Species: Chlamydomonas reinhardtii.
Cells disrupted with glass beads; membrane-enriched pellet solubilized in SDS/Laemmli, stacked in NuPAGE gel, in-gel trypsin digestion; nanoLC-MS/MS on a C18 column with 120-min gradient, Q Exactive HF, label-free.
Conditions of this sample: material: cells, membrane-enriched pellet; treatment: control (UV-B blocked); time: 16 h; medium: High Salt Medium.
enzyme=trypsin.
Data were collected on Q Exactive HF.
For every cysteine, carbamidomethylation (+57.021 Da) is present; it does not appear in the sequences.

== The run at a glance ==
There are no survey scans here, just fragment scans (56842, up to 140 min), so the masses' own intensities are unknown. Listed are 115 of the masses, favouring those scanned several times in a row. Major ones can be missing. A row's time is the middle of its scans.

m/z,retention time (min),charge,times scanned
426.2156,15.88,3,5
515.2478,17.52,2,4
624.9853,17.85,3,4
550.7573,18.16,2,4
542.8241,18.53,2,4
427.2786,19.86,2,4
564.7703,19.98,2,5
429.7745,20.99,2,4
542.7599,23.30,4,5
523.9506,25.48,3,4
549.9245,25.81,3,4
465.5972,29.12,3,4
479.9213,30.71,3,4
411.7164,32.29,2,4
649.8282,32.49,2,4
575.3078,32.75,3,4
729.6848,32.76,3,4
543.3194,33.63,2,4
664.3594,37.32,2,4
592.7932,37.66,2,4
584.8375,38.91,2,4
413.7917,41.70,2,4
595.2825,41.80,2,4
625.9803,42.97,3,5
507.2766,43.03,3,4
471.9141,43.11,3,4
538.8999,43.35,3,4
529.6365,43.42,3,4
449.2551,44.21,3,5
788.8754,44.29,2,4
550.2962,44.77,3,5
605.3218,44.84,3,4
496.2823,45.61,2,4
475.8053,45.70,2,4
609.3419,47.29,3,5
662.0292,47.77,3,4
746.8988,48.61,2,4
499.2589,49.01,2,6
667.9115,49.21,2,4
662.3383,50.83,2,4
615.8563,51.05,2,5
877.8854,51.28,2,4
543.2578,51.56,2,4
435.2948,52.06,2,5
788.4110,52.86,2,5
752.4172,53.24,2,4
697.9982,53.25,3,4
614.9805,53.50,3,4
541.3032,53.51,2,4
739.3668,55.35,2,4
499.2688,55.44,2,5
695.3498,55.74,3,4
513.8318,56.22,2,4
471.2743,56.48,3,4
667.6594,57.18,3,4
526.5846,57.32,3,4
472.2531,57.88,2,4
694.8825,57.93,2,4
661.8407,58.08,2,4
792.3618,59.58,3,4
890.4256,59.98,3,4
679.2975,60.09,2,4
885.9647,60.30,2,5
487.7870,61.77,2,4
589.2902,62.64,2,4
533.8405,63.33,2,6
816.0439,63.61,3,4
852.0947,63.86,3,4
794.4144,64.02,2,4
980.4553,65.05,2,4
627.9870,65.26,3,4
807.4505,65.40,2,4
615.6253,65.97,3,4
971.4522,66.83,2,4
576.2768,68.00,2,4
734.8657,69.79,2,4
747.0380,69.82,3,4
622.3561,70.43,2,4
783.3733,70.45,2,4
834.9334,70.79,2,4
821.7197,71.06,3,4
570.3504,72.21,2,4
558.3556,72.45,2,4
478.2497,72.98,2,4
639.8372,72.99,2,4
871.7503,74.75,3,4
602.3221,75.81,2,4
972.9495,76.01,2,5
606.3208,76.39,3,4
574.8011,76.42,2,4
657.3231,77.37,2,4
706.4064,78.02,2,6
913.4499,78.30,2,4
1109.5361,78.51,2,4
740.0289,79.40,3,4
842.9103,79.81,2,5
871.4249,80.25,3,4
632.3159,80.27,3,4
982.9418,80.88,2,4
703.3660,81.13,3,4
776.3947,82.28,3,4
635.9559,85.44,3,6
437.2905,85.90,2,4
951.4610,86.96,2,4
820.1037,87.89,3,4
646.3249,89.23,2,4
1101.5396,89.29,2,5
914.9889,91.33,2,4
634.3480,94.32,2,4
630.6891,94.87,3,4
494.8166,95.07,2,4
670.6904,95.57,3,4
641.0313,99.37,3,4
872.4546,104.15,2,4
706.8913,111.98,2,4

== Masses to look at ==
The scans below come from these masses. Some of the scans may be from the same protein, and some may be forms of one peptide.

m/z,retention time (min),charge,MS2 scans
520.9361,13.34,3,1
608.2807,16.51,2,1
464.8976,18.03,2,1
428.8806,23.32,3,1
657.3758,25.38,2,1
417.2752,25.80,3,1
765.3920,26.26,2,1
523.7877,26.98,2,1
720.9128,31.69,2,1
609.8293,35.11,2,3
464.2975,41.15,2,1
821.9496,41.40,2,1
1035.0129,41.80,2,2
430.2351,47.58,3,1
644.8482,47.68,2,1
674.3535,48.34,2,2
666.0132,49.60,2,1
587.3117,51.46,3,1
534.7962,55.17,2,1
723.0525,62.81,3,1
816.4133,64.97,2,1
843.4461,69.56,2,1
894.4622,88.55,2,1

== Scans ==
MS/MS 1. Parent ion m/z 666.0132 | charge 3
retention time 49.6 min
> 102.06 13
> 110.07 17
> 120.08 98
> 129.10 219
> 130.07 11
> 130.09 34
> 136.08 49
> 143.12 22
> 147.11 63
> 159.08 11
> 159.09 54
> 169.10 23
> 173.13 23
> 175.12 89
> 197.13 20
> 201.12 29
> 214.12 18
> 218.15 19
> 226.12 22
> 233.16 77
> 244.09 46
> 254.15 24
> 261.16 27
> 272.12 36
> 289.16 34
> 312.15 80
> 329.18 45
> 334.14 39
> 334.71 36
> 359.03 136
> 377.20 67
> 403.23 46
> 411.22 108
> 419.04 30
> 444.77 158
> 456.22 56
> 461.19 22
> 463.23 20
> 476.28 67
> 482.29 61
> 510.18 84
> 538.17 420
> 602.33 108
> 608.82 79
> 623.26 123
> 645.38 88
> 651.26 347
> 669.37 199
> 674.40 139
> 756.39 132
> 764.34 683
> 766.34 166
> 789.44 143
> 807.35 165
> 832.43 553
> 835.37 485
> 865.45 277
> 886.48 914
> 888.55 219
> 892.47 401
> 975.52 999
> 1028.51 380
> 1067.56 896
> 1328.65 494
Peptide matches:
1) [Gln->pyro-Glu]-QCEHILAFKPDVVVTEK: 99%
Protein: T-complex protein 1 subunit gamma (CHLRE_10g443250v5, A8II42)
Ion assignments:
102.06: E immonium
110.07: H immonium
120.08: F immonium
129.10: y1-H2O
130.09: y1-NH3
147.11: y1
312.15: internal PDV
377.20: y3
411.22: internal PDVV
476.28: y4
510.18: a4
538.17: b4
623.26: a5
651.26: b5
674.40: y6
764.34: b6
789.44: y7
835.37: b7
886.48: y8

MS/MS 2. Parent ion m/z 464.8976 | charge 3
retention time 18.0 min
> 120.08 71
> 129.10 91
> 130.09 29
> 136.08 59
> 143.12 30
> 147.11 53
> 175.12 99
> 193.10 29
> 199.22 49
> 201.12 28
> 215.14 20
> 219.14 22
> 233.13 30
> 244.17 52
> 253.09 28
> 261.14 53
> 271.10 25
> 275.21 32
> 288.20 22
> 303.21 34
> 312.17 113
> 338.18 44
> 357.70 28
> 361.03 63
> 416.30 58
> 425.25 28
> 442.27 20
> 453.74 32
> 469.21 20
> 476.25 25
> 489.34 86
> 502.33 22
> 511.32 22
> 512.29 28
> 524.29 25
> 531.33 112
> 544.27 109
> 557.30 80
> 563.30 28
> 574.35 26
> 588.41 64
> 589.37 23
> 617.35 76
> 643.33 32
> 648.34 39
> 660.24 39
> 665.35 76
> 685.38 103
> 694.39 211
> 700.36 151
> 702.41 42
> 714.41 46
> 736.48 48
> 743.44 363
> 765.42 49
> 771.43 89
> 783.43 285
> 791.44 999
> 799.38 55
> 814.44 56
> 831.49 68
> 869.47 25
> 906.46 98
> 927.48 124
Peptide matches:
1) GDGSGLDPYDLKR: 99%
Protein: RNA cytidine acetyltransferase (CHLRE_03g192850v5, A0A2K3DYI2)
Ion assignments:
136.08: Y immonium
175.12: y1
303.21: y2
416.30: y3
453.74: y7²⁺
531.33: y4
694.39: y5
791.44: y6
906.46: y7

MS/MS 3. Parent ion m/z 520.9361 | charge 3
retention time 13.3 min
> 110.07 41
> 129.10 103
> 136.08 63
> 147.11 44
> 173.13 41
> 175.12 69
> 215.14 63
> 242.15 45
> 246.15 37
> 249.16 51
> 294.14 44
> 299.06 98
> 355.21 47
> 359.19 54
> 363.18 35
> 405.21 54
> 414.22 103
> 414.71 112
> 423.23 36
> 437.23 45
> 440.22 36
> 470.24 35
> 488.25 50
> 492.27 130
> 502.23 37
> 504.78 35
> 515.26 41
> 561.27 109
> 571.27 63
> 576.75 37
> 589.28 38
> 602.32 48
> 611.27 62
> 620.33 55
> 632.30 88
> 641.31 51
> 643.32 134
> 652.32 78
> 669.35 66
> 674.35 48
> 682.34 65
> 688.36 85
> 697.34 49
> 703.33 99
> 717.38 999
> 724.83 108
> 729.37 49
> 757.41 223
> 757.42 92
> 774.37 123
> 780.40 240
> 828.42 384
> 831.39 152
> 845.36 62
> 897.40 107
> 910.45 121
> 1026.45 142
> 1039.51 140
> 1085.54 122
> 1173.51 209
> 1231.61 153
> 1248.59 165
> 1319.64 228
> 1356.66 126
Peptide matches:
1) [Gln->pyro-Glu]-QTVQYIQPQHHAK: 99%
Protein: RNA cytidine acetyltransferase (CHLRE_03g192850v5, A0A2K3DYI2)
Ion assignments:
110.07: H immonium
129.10: y1-H2O
136.08: Y immonium
147.11: y1
294.14: b3-H2O
355.21: y3
359.19: y6²⁺
363.18: internal PQH
405.21: internal QYI
414.71: y7-NH3²⁺
423.23: y7²⁺
440.22: b4
492.27: y4
515.26: p-NH3³⁺
571.27: internal PQHHA
620.33: y5
717.38: y6
828.42: y7-NH3

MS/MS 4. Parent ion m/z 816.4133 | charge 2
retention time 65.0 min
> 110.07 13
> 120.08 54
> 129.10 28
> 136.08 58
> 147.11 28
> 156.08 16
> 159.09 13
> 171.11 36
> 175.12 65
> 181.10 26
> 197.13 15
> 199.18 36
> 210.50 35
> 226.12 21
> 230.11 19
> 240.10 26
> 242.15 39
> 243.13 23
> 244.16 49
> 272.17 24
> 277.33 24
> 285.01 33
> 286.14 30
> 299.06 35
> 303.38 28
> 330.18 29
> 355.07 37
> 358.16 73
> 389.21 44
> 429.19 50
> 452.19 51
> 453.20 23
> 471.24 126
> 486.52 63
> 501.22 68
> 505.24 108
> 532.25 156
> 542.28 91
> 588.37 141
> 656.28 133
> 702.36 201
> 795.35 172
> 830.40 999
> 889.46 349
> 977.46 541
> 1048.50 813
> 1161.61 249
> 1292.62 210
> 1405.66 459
Peptide matches:
1) IIDELAFPIDTNDR: 90%
Protein: T-complex protein 1 subunit gamma (CHLRE_10g443250v5, A8II42)
Ion assignments:
120.08: F immonium
175.12: y1
199.18: a2
243.13: internal EL
358.16: internal IDE
471.24: b4
505.24: y4
830.40: y7
977.46: y8
1048.50: y9
1405.66: y12

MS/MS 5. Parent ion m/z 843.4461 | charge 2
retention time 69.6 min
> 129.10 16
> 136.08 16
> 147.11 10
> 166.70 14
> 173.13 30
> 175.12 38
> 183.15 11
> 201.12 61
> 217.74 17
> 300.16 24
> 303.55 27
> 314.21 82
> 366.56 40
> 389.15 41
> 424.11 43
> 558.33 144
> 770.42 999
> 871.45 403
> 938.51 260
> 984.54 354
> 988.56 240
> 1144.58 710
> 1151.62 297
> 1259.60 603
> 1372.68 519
Peptide matches:
1) SLILDCLTPDVAAAAR: 99%
Protein: Uncharacterized protein (CHLRE_19g751197v5, A0A2K3CNG0)
Ion assignments:
173.13: a2
175.12: y1
201.12: b2
314.21: b3
389.15: internal LDC
558.33: y6
770.42: y8
871.45: y9
984.54: y10
1144.58: y11
1259.60: y12
1372.68: y13

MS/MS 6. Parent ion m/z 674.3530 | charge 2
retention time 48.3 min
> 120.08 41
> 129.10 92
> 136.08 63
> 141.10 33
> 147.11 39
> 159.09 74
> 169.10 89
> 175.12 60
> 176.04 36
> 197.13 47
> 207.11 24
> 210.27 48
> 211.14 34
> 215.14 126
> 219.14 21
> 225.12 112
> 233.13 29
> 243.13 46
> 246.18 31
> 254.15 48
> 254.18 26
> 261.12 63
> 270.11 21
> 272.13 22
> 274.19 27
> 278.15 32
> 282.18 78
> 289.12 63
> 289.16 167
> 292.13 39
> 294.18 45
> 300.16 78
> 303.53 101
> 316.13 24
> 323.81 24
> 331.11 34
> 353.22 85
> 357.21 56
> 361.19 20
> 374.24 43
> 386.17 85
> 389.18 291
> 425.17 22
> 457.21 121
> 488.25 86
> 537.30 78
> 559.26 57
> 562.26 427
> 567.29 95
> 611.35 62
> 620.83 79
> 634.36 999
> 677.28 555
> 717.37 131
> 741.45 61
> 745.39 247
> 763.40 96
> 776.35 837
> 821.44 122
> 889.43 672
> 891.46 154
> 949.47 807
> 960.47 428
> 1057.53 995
Peptide matches:
1) ELGVWEPYQVK: 99%
Protein: T-complex protein 1 subunit gamma (CHLRE_10g443250v5, A8II42)
Ion assignments:
129.10: y1-H2O
136.08: Y immonium
147.11: y1
159.09: W immonium
215.14: a2
225.12: b2-H2O
243.13: b2
246.18: y2
300.16: b3
357.21: y3-NH3
374.24: y3
389.18: internal PYQ
488.25: internal PYQV
537.30: y4
567.29: b5-H2O
634.36: y5
745.39: y6-H2O
763.40: y6
949.47: y7

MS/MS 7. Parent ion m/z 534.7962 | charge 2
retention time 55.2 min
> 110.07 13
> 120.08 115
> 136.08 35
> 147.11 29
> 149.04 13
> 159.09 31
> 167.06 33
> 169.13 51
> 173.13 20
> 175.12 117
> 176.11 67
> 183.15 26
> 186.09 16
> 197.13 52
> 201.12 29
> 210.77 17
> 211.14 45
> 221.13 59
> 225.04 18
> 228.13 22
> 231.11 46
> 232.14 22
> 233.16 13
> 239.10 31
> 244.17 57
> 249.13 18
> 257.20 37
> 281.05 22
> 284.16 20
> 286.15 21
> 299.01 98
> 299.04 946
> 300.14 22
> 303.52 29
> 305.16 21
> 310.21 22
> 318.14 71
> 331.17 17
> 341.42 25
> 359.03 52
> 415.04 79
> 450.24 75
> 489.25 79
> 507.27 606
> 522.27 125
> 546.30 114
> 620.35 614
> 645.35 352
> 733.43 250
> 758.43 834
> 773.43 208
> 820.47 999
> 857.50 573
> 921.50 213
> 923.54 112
Peptide matches:
1) FTSLLGGAFR: 99%
Protein: RNA cytidine acetyltransferase (CHLRE_03g192850v5, A0A2K3DYI2)
Ion assignments:
120.08: F immonium
173.13: internal SL-CO
175.12: y1
186.09: internal GGA
201.12: internal SL
221.13: a2
228.13: internal LGG
231.11: b2-H2O
249.13: b2
305.16: y2-NH3
318.14: b3-H2O
450.24: y4
507.27: y5
620.35: y6
733.43: y7
820.47: y8
921.50: y9

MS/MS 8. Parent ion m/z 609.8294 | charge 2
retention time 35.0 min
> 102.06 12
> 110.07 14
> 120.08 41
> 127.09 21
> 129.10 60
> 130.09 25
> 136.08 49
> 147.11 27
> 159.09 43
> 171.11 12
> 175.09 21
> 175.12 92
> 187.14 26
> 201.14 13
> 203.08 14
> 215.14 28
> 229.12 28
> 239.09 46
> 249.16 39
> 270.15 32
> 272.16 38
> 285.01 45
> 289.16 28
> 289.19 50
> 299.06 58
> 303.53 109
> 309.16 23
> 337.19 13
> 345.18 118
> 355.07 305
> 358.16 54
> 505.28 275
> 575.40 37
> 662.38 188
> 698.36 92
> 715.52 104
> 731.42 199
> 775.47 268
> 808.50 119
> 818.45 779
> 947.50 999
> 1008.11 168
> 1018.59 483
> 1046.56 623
Peptide matches:
1) TAVESAQMLLR: 99%
Protein: T-complex protein 1 subunit gamma (CHLRE_10g443250v5, A8II42)
Ion assignments:
102.06: E immonium
171.11: internal AV
175.12: y1
229.12: internal VE
272.16: b3
731.42: y6
818.45: y7
947.50: y8
1046.56: y9

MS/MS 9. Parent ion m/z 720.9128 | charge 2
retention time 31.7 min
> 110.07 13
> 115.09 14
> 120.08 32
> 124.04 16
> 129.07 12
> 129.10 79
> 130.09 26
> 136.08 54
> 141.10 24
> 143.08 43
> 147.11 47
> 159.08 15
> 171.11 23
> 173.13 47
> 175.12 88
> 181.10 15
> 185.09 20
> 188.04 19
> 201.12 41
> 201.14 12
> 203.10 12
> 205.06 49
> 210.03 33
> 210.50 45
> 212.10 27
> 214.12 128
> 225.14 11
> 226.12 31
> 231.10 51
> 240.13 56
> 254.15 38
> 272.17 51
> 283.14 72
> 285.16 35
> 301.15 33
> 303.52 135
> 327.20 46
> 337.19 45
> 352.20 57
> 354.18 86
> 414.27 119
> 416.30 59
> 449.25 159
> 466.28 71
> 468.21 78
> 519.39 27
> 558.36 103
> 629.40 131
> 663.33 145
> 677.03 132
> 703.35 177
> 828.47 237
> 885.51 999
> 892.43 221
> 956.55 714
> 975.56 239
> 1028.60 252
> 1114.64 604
Peptide matches:
1) AAALSAAGGAAAGGLALK: 90%
Protein: Uncharacterized protein (CHLRE_19g751197v5, A0A2K3CNG0)
Ion assignments:
115.09: a2
129.07: internal AG
129.10: y1-H2O
130.09: y1-NH3
143.08: b2
147.11: y1
159.08: internal SA
171.11: internal GL
173.13: internal LS-CO
201.12: internal LS
214.12: b3
327.20: b4
558.36: y6
629.40: y7
885.51: y11
956.55: y12
1114.64: y14

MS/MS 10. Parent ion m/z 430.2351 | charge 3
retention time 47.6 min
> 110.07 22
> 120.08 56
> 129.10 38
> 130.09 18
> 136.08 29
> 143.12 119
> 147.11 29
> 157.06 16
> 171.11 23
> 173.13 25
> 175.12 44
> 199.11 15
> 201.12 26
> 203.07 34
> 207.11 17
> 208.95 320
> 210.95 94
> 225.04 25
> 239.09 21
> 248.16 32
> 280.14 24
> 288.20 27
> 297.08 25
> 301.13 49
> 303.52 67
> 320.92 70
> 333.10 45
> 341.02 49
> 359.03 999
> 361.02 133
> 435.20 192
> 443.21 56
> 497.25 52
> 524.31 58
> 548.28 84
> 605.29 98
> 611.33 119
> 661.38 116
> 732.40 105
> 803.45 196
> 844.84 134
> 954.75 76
Peptide matches:
1) GLSDLAAHYLTK: 99%
Protein: T-complex protein 1 subunit gamma (CHLRE_10g443250v5, A8II42)
Ion assignments:
110.07: H immonium
129.10: y1-H2O
130.09: y1-NH3
136.08: Y immonium
143.12: a2
147.11: y1
171.11: b2
248.16: y2
524.31: y4
661.38: y5
732.40: y6
803.45: y7

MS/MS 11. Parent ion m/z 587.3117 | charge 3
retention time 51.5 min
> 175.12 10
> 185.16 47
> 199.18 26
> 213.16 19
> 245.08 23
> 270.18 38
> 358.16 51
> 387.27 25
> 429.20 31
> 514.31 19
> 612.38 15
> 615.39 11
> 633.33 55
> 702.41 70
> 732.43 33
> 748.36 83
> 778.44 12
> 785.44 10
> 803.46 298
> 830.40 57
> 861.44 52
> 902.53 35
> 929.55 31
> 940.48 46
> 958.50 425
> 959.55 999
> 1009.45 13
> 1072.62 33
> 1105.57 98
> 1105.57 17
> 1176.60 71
Compared with scan 4, this peptide measures about 128.10 Da heavier. Shifted by that mass: scan 4's y4 to 633.33 (y5 here), y7 to 958.50 (y8 here), y8 to 1105.57 (y9 here), y9 to 1176.60 (y10 here).
Peptide matches:
1) IIDELAFPIDTNDRK: 90%
Protein: T-complex protein 1 subunit gamma (CHLRE_10g443250v5, A8II42)
Ion assignments:
199.18: a2
358.16: internal IDE
429.20: internal DELA
633.33: y5
748.36: y6
861.44: y7
940.48: y8-H2O
958.50: y8
1105.57: y9
1176.60: y10
Another precursor seems to contribute: VIGVTSLDIVR (2+), giving y1 175.12, b2 213.16, b3 270.18, y3 387.27, y5 615.39, y6 702.41, b8 785.44, y7 803.46, y8 902.53, y9 959.55

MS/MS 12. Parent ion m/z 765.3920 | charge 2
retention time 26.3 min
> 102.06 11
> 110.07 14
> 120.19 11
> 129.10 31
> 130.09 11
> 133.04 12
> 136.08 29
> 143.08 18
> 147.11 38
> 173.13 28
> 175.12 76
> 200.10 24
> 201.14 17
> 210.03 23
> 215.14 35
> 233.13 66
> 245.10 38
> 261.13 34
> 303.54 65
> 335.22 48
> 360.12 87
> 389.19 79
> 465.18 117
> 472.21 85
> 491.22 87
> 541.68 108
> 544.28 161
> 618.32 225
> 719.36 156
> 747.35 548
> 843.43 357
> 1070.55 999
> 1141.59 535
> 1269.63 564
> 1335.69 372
Peptide matches:
1) M[Oxidation]LQAGGLDAISANPR: 90%
Protein: Carbohydrate kinase PfkB domain-containing protein (CHLRE_13g561850v5, A0A2K3CZ34)
Ion assignments:
175.12: y1
200.10: internal QA
233.13: a2
261.13: b2
389.19: b3
544.28: y5
843.43: y8
1070.55: y11
1141.59: y12
1269.63: y13

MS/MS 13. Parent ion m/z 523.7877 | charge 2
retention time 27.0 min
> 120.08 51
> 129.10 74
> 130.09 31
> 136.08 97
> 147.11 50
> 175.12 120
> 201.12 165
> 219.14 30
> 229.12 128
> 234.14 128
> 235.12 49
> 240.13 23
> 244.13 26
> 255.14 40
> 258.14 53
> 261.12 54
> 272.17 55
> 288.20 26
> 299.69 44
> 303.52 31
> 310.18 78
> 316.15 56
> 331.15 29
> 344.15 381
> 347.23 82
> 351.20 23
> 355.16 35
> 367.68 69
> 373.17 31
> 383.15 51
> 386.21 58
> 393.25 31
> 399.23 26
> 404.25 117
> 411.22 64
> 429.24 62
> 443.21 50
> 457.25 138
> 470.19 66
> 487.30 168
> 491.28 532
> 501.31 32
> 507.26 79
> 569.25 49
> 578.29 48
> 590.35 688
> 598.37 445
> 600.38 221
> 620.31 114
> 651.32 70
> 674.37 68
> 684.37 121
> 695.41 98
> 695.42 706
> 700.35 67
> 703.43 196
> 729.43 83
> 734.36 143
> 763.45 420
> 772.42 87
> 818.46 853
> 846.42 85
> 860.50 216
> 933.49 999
Peptide matches:
1) IDDIVSGLSK: 99%
Protein: T-complex protein 1 subunit gamma (CHLRE_10g443250v5, A8II42)
Ion assignments:
129.10: y1-H2O
130.09: y1-NH3
147.11: y1
201.12: a2
229.12: b2
234.14: y2
240.13: internal SGL-H2O
244.13: internal VSG
258.14: internal SGL
316.15: a3
344.15: b3
347.23: y3
404.25: y4
443.21: internal DDIV
491.28: y5
590.35: y6
700.35: b7
703.43: y7
818.46: y8
933.49: y9

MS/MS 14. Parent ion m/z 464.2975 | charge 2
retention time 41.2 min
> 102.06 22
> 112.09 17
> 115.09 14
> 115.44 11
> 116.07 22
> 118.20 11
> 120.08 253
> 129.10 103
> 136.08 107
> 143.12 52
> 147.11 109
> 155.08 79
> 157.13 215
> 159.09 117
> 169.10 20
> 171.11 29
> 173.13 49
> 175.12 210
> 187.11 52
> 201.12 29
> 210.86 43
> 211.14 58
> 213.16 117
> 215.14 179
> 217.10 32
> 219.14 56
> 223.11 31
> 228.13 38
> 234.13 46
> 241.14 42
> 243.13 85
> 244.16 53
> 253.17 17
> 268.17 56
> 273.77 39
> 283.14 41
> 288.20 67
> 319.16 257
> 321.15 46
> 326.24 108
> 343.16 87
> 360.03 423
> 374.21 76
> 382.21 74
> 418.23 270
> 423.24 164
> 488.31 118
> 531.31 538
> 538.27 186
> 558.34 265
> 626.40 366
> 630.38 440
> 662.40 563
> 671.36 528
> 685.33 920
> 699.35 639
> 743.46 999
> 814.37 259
Peptide matches:
1) ALLVLVGDK: 99%
Protein: RNA cytidine acetyltransferase (CHLRE_03g192850v5, A0A2K3DYI2)
Ion assignments:
129.10: y1-H2O
147.11: y1
157.13: a2
319.16: y3
326.24: internal LLV
418.23: y4
531.31: y5
630.38: y6
743.46: y7

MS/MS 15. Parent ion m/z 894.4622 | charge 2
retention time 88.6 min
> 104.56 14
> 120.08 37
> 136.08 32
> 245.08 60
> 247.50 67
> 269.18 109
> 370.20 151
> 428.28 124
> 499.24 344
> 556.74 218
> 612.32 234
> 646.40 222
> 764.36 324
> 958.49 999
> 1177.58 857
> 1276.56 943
Peptide matches:
1) [Formyl]-IIDELAFPIDTNDRK: 40%
Protein: T-complex protein 1 subunit gamma (CHLRE_10g443250v5, A8II42), if the peptide is right
Ion assignments:
120.08: F immonium
370.20: b3
499.24: b4
612.32: b5
958.49: y8

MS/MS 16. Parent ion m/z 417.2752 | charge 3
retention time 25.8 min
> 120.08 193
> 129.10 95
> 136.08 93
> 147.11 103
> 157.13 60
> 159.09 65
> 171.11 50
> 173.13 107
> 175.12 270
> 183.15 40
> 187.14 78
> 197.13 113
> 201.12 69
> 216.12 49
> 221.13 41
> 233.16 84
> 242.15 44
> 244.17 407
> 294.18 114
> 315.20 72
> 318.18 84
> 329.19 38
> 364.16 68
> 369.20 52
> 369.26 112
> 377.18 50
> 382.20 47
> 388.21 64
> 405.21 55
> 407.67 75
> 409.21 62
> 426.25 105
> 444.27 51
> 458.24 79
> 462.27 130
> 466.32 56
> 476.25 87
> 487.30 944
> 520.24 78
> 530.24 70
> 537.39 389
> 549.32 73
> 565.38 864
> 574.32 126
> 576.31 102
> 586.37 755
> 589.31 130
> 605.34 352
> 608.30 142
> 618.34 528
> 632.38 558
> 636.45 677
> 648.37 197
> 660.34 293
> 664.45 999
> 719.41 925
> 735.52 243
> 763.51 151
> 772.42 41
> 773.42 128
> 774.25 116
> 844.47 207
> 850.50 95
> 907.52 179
Peptide matches:
1) VIRPVVVALQR: 99%
Protein: Uncharacterized protein (CHLRE_19g751197v5, A0A2K3CNG0)
Ion assignments:
175.12: y1
369.26: b3
466.32: b4
487.30: y4
537.39: a5
565.38: b5
586.37: y5
636.45: a6
664.45: b6
735.52: a7
763.51: b7

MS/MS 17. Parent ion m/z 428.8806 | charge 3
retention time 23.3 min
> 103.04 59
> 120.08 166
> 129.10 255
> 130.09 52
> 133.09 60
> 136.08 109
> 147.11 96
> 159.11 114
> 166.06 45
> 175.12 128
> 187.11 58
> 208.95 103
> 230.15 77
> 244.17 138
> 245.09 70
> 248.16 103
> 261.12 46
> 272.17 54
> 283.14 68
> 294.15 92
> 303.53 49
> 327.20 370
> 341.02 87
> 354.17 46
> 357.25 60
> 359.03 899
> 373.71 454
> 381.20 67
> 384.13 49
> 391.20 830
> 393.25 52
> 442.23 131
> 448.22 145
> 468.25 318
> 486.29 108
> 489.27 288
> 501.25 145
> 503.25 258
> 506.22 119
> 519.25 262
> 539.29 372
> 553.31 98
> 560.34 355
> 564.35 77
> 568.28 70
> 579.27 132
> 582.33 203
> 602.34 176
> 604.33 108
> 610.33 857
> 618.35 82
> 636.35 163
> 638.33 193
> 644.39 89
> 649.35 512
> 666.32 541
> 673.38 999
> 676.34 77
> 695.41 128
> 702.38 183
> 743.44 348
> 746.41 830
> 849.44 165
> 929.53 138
Peptide matches:
1) AGDKFFIDPM[Oxidation]K: 99%
Protein: H/ACA ribonucleoprotein complex subunit (CHLRE_13g567850v5, A0A2K3CZF8)
Ion assignments:
120.08: F immonium
129.10: y1-H2O
130.09: y1-NH3
147.11: y1
230.15: y2-CH4SO
294.15: y2
327.20: y3-CH4SO
354.17: b4-H2O
381.20: b7-H2O²⁺
391.20: y3
442.23: y4-CH4SO
448.22: y7-H2O²⁺
501.25: b5-H2O
506.22: y4
519.25: b5
638.33: a6
666.32: b6
702.38: y6-CH4SO
Another precursor seems to contribute: RVPDAALAGALTK (3+), giving y2 248.16, b4 468.25, b5 539.29, y6 560.34, b6 610.33

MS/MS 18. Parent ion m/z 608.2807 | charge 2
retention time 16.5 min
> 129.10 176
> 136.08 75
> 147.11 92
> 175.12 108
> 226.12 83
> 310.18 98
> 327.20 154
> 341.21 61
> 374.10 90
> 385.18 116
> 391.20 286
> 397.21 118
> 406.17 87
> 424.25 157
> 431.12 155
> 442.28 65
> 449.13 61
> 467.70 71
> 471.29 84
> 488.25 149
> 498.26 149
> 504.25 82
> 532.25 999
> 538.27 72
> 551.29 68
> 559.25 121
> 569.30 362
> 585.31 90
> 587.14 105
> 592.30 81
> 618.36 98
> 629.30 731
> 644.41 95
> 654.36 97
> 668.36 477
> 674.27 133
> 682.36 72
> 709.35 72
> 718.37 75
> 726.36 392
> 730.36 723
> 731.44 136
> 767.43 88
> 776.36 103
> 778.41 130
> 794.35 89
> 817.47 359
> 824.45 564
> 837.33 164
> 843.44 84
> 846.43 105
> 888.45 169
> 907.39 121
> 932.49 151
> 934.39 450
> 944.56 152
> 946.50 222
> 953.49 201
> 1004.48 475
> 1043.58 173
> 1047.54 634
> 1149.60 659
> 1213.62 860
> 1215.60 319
Peptide matches:
1) [Formyl]-M[Oxidation]SEGVVATSYK: 80%
2) M[Oxidation]S[Formyl]EGVVATSYK: 10%
Protein: H/ACA ribonucleoprotein complex subunit (CHLRE_13g567850v5, A0A2K3CZF8)
Ion assignments (first sequence):
129.10: y1-H2O
136.08: Y immonium
147.11: y1
310.18: y2
374.10: b3-H2O
397.21: y3
431.12: b4-H2O
449.13: b4
498.26: y4
551.29: y5-H2O
569.30: y5
668.36: y6
767.43: y7
824.45: y8
953.49: y9

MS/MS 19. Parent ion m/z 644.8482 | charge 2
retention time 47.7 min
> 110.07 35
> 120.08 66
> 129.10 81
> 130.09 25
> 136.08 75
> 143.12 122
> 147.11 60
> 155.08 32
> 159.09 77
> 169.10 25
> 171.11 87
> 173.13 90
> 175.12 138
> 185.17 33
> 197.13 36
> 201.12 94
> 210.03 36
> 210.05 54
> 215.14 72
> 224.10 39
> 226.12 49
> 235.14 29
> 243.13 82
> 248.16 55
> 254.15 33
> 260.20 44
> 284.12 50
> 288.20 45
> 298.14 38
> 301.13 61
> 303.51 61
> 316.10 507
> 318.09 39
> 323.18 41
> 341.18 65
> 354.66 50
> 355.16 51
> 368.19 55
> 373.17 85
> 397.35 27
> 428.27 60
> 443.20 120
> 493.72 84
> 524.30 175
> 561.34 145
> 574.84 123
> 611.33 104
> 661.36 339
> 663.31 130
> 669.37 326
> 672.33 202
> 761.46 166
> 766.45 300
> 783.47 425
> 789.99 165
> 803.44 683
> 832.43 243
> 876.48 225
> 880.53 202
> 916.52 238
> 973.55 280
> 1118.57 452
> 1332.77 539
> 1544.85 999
The same neutral mass as scan 10, in a different charge state and at about the same time. The peaks in common include scan 10's b2, y1, y2, y4 and y7.
Peptide matches:
1) GLSDLAAHYLTK: 99%
Protein: T-complex protein 1 subunit gamma (CHLRE_10g443250v5, A8II42)
Ion assignments:
110.07: H immonium
129.10: y1-H2O
130.09: y1-NH3
136.08: Y immonium
143.12: a2
147.11: y1
171.11: b2
248.16: y2
355.16: b4-H2O
373.17: b4
443.20: internal AAHY
524.30: y4
661.36: y5
803.44: y7
916.52: y8
1118.57: y10

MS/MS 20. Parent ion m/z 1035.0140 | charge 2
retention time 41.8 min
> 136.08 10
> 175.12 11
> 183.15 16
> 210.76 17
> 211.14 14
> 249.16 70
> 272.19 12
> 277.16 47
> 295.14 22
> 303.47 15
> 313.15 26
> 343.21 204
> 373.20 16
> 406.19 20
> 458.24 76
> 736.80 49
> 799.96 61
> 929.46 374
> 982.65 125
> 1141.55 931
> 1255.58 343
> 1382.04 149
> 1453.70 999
Peptide matches:
1) YIEPLPTNPDGTVVDDPAR: 90%
Protein: RNA cytidine acetyltransferase (CHLRE_03g192850v5, A0A2K3DYI2)
Ion assignments:
136.08: Y immonium
175.12: y1
183.15: internal PL-CO
211.14: internal PL
249.16: a2
277.16: b2
295.14: internal PTN-H2O
313.15: internal PTN
343.21: y3
458.24: y4
929.46: y9
1141.55: y11
1255.58: y12
1453.70: y14

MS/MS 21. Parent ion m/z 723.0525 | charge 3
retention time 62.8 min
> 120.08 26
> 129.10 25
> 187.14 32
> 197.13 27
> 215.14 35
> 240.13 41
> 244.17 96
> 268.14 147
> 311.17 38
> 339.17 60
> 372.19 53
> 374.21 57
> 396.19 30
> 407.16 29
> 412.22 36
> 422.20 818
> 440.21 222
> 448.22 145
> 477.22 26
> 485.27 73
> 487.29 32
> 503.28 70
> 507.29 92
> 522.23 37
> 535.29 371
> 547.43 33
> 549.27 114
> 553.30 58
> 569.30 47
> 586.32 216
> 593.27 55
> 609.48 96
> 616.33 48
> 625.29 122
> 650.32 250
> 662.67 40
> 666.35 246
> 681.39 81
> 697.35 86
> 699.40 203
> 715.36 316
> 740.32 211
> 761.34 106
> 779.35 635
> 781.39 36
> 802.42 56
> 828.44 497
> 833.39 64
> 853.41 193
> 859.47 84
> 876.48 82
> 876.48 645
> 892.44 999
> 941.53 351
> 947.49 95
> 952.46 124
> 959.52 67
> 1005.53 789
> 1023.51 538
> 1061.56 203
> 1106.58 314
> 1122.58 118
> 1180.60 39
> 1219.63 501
Peptide matches:
1) LTNEKIPYFNAPIYLENK: 90%
Protein: H/ACA ribonucleoprotein complex subunit (CHLRE_13g567850v5, A0A2K3CZF8)
Ion assignments:
120.08: F immonium
129.10: y1-H2O
187.14: a2
197.13: b2-H2O
215.14: b2
311.17: b3-H2O
372.19: y3-H2O
374.21: internal IPY
440.21: b4-H2O
485.27: y4-H2O
487.29: internal PIYL
503.28: y4
522.23: internal PYFN
586.32: b5
593.27: internal PYFNA
616.33: internal PIYLE
666.35: y5
681.39: b6-H2O
699.40: b6
876.48: y7
959.52: b8
1061.56: y9
1106.58: b9

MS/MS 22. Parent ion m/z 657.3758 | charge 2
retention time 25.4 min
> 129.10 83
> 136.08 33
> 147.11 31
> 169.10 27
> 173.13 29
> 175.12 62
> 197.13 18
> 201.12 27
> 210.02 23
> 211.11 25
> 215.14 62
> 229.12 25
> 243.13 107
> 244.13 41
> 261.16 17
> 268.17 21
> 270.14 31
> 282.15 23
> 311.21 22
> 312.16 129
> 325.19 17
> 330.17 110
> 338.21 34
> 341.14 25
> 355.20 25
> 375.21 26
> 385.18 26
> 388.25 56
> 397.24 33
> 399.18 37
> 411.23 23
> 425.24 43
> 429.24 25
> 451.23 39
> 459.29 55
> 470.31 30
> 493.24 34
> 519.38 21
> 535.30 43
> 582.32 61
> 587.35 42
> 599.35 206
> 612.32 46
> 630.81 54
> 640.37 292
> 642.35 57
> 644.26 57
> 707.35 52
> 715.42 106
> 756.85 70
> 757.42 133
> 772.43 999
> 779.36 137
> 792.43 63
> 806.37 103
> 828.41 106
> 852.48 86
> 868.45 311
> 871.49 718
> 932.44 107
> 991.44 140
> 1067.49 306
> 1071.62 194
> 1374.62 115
Peptide matches:
1) LESIVGGAQAGALK: 99%
Protein: Uncharacterized protein (CHLRE_19g751197v5, A0A2K3CNG0)
Ion assignments:
129.10: y1-H2O
147.11: y1
173.13: internal SI-CO
201.12: internal SI
215.14: a2
243.13: b2
312.16: b3-H2O
330.17: b3
388.25: y4
425.24: b4-H2O
429.24: internal ESIV
459.29: y5
587.35: y6
599.35: b6
715.42: y8
772.43: y9
871.49: y10
1071.62: y12

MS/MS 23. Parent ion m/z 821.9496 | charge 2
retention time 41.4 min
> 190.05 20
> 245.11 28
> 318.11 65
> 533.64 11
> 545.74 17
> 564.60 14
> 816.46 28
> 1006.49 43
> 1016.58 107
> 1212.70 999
Peptide matches:
1) [Acetyl]-M[Oxidation]QLPVTVLNANTKR: 90%
Protein: T-complex protein 1 subunit gamma (CHLRE_10g443250v5, A8II42)
Ion assignments:
190.05: b1
318.11: b2
816.46: y7
1016.58: y9
1212.70: y11

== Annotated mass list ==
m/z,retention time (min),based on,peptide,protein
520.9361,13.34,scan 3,[Gln->pyro-Glu]-QTVQYIQPQHHAK,RNA cytidine acetyltransferase (A0A2K3DYI2)
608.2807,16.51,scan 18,[Formyl]-M[Oxidation]SEGVVATSYK (site uncertain),H/ACA ribonucleoprotein complex subunit (A0A2K3CZF8)
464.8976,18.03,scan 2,GDGSGLDPYDLKR,RNA cytidine acetyltransferase (A0A2K3DYI2)
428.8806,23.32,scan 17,AGDKFFIDPM[Oxidation]K,H/ACA ribonucleoprotein complex subunit (A0A2K3CZF8)
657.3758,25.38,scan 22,LESIVGGAQAGALK,Uncharacterized protein (A0A2K3CNG0)
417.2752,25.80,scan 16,VIRPVVVALQR,Uncharacterized protein (A0A2K3CNG0)
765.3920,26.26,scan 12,M[Oxidation]LQAGGLDAISANPR,Carbohydrate kinase PfkB domain-containing protein (A0A2K3CZ34)
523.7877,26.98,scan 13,IDDIVSGLSK,T-complex protein 1 subunit gamma (A8II42)
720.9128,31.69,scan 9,AAALSAAGGAAAGGLALK,Uncharacterized protein (A0A2K3CNG0)
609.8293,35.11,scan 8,TAVESAQMLLR,T-complex protein 1 subunit gamma (A8II42)
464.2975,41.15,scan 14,ALLVLVGDK,RNA cytidine acetyltransferase (A0A2K3DYI2)
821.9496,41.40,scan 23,[Acetyl]-M[Oxidation]QLPVTVLNANTKR,T-complex protein 1 subunit gamma (A8II42)
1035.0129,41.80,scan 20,YIEPLPTNPDGTVVDDPAR,RNA cytidine acetyltransferase (A0A2K3DYI2)
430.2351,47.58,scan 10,GLSDLAAHYLTK,T-complex protein 1 subunit gamma (A8II42)
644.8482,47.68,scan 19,GLSDLAAHYLTK,T-complex protein 1 subunit gamma (A8II42)
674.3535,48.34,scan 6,ELGVWEPYQVK,T-complex protein 1 subunit gamma (A8II42)
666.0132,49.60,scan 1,[Gln->pyro-Glu]-QCEHILAFKPDVVVTEK,T-complex protein 1 subunit gamma (A8II42)
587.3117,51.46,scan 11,IIDELAFPIDTNDRK,T-complex protein 1 subunit gamma (A8II42)
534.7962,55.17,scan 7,FTSLLGGAFR,RNA cytidine acetyltransferase (A0A2K3DYI2)
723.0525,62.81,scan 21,LTNEKIPYFNAPIYLENK,H/ACA ribonucleoprotein complex subunit (A0A2K3CZF8)
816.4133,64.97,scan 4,IIDELAFPIDTNDR,T-complex protein 1 subunit gamma (A8II42)
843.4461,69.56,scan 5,SLILDCLTPDVAAAAR,Uncharacterized protein (A0A2K3CNG0)
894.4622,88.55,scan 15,[Formyl]-IIDELAFPIDTNDRK (only a guess),"T-complex protein 1 subunit gamma (A8II42), if the peptide is right"

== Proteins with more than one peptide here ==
- Scans 1, 4, 6, 8, 10, 11, 13, 19 and 23: 8 peptides of T-complex protein 1 subunit gamma (CHLRE_10g443250v5, A8II42). These scans cover residues 1-14, 134-148, 277-305, 491-501 and 507-527 of its 555 residues. Scan 15 may belong here too.
- Scans 2, 3, 7, 14 and 20: 5 peptides of RNA cytidine acetyltransferase (CHLRE_03g192850v5, A0A2K3DYI2). These scans cover residues 23-31, 214-232, 369-381, 811-820 and 855-867 of its 1093 residues.
- Scans 5, 9, 16 and 22: 4 peptides of Uncharacterized protein (CHLRE_19g751197v5, A0A2K3CNG0). These scans cover residues 381-396, 579-596, 902-912 and 1508-1521 of its 1546 residues.
- Scans 17, 18 and 21: 3 peptides of H/ACA ribonucleoprotein complex subunit (CHLRE_13g567850v5, A0A2K3CZF8). These scans cover residues 71-88 and 110-131 of its 220 residues.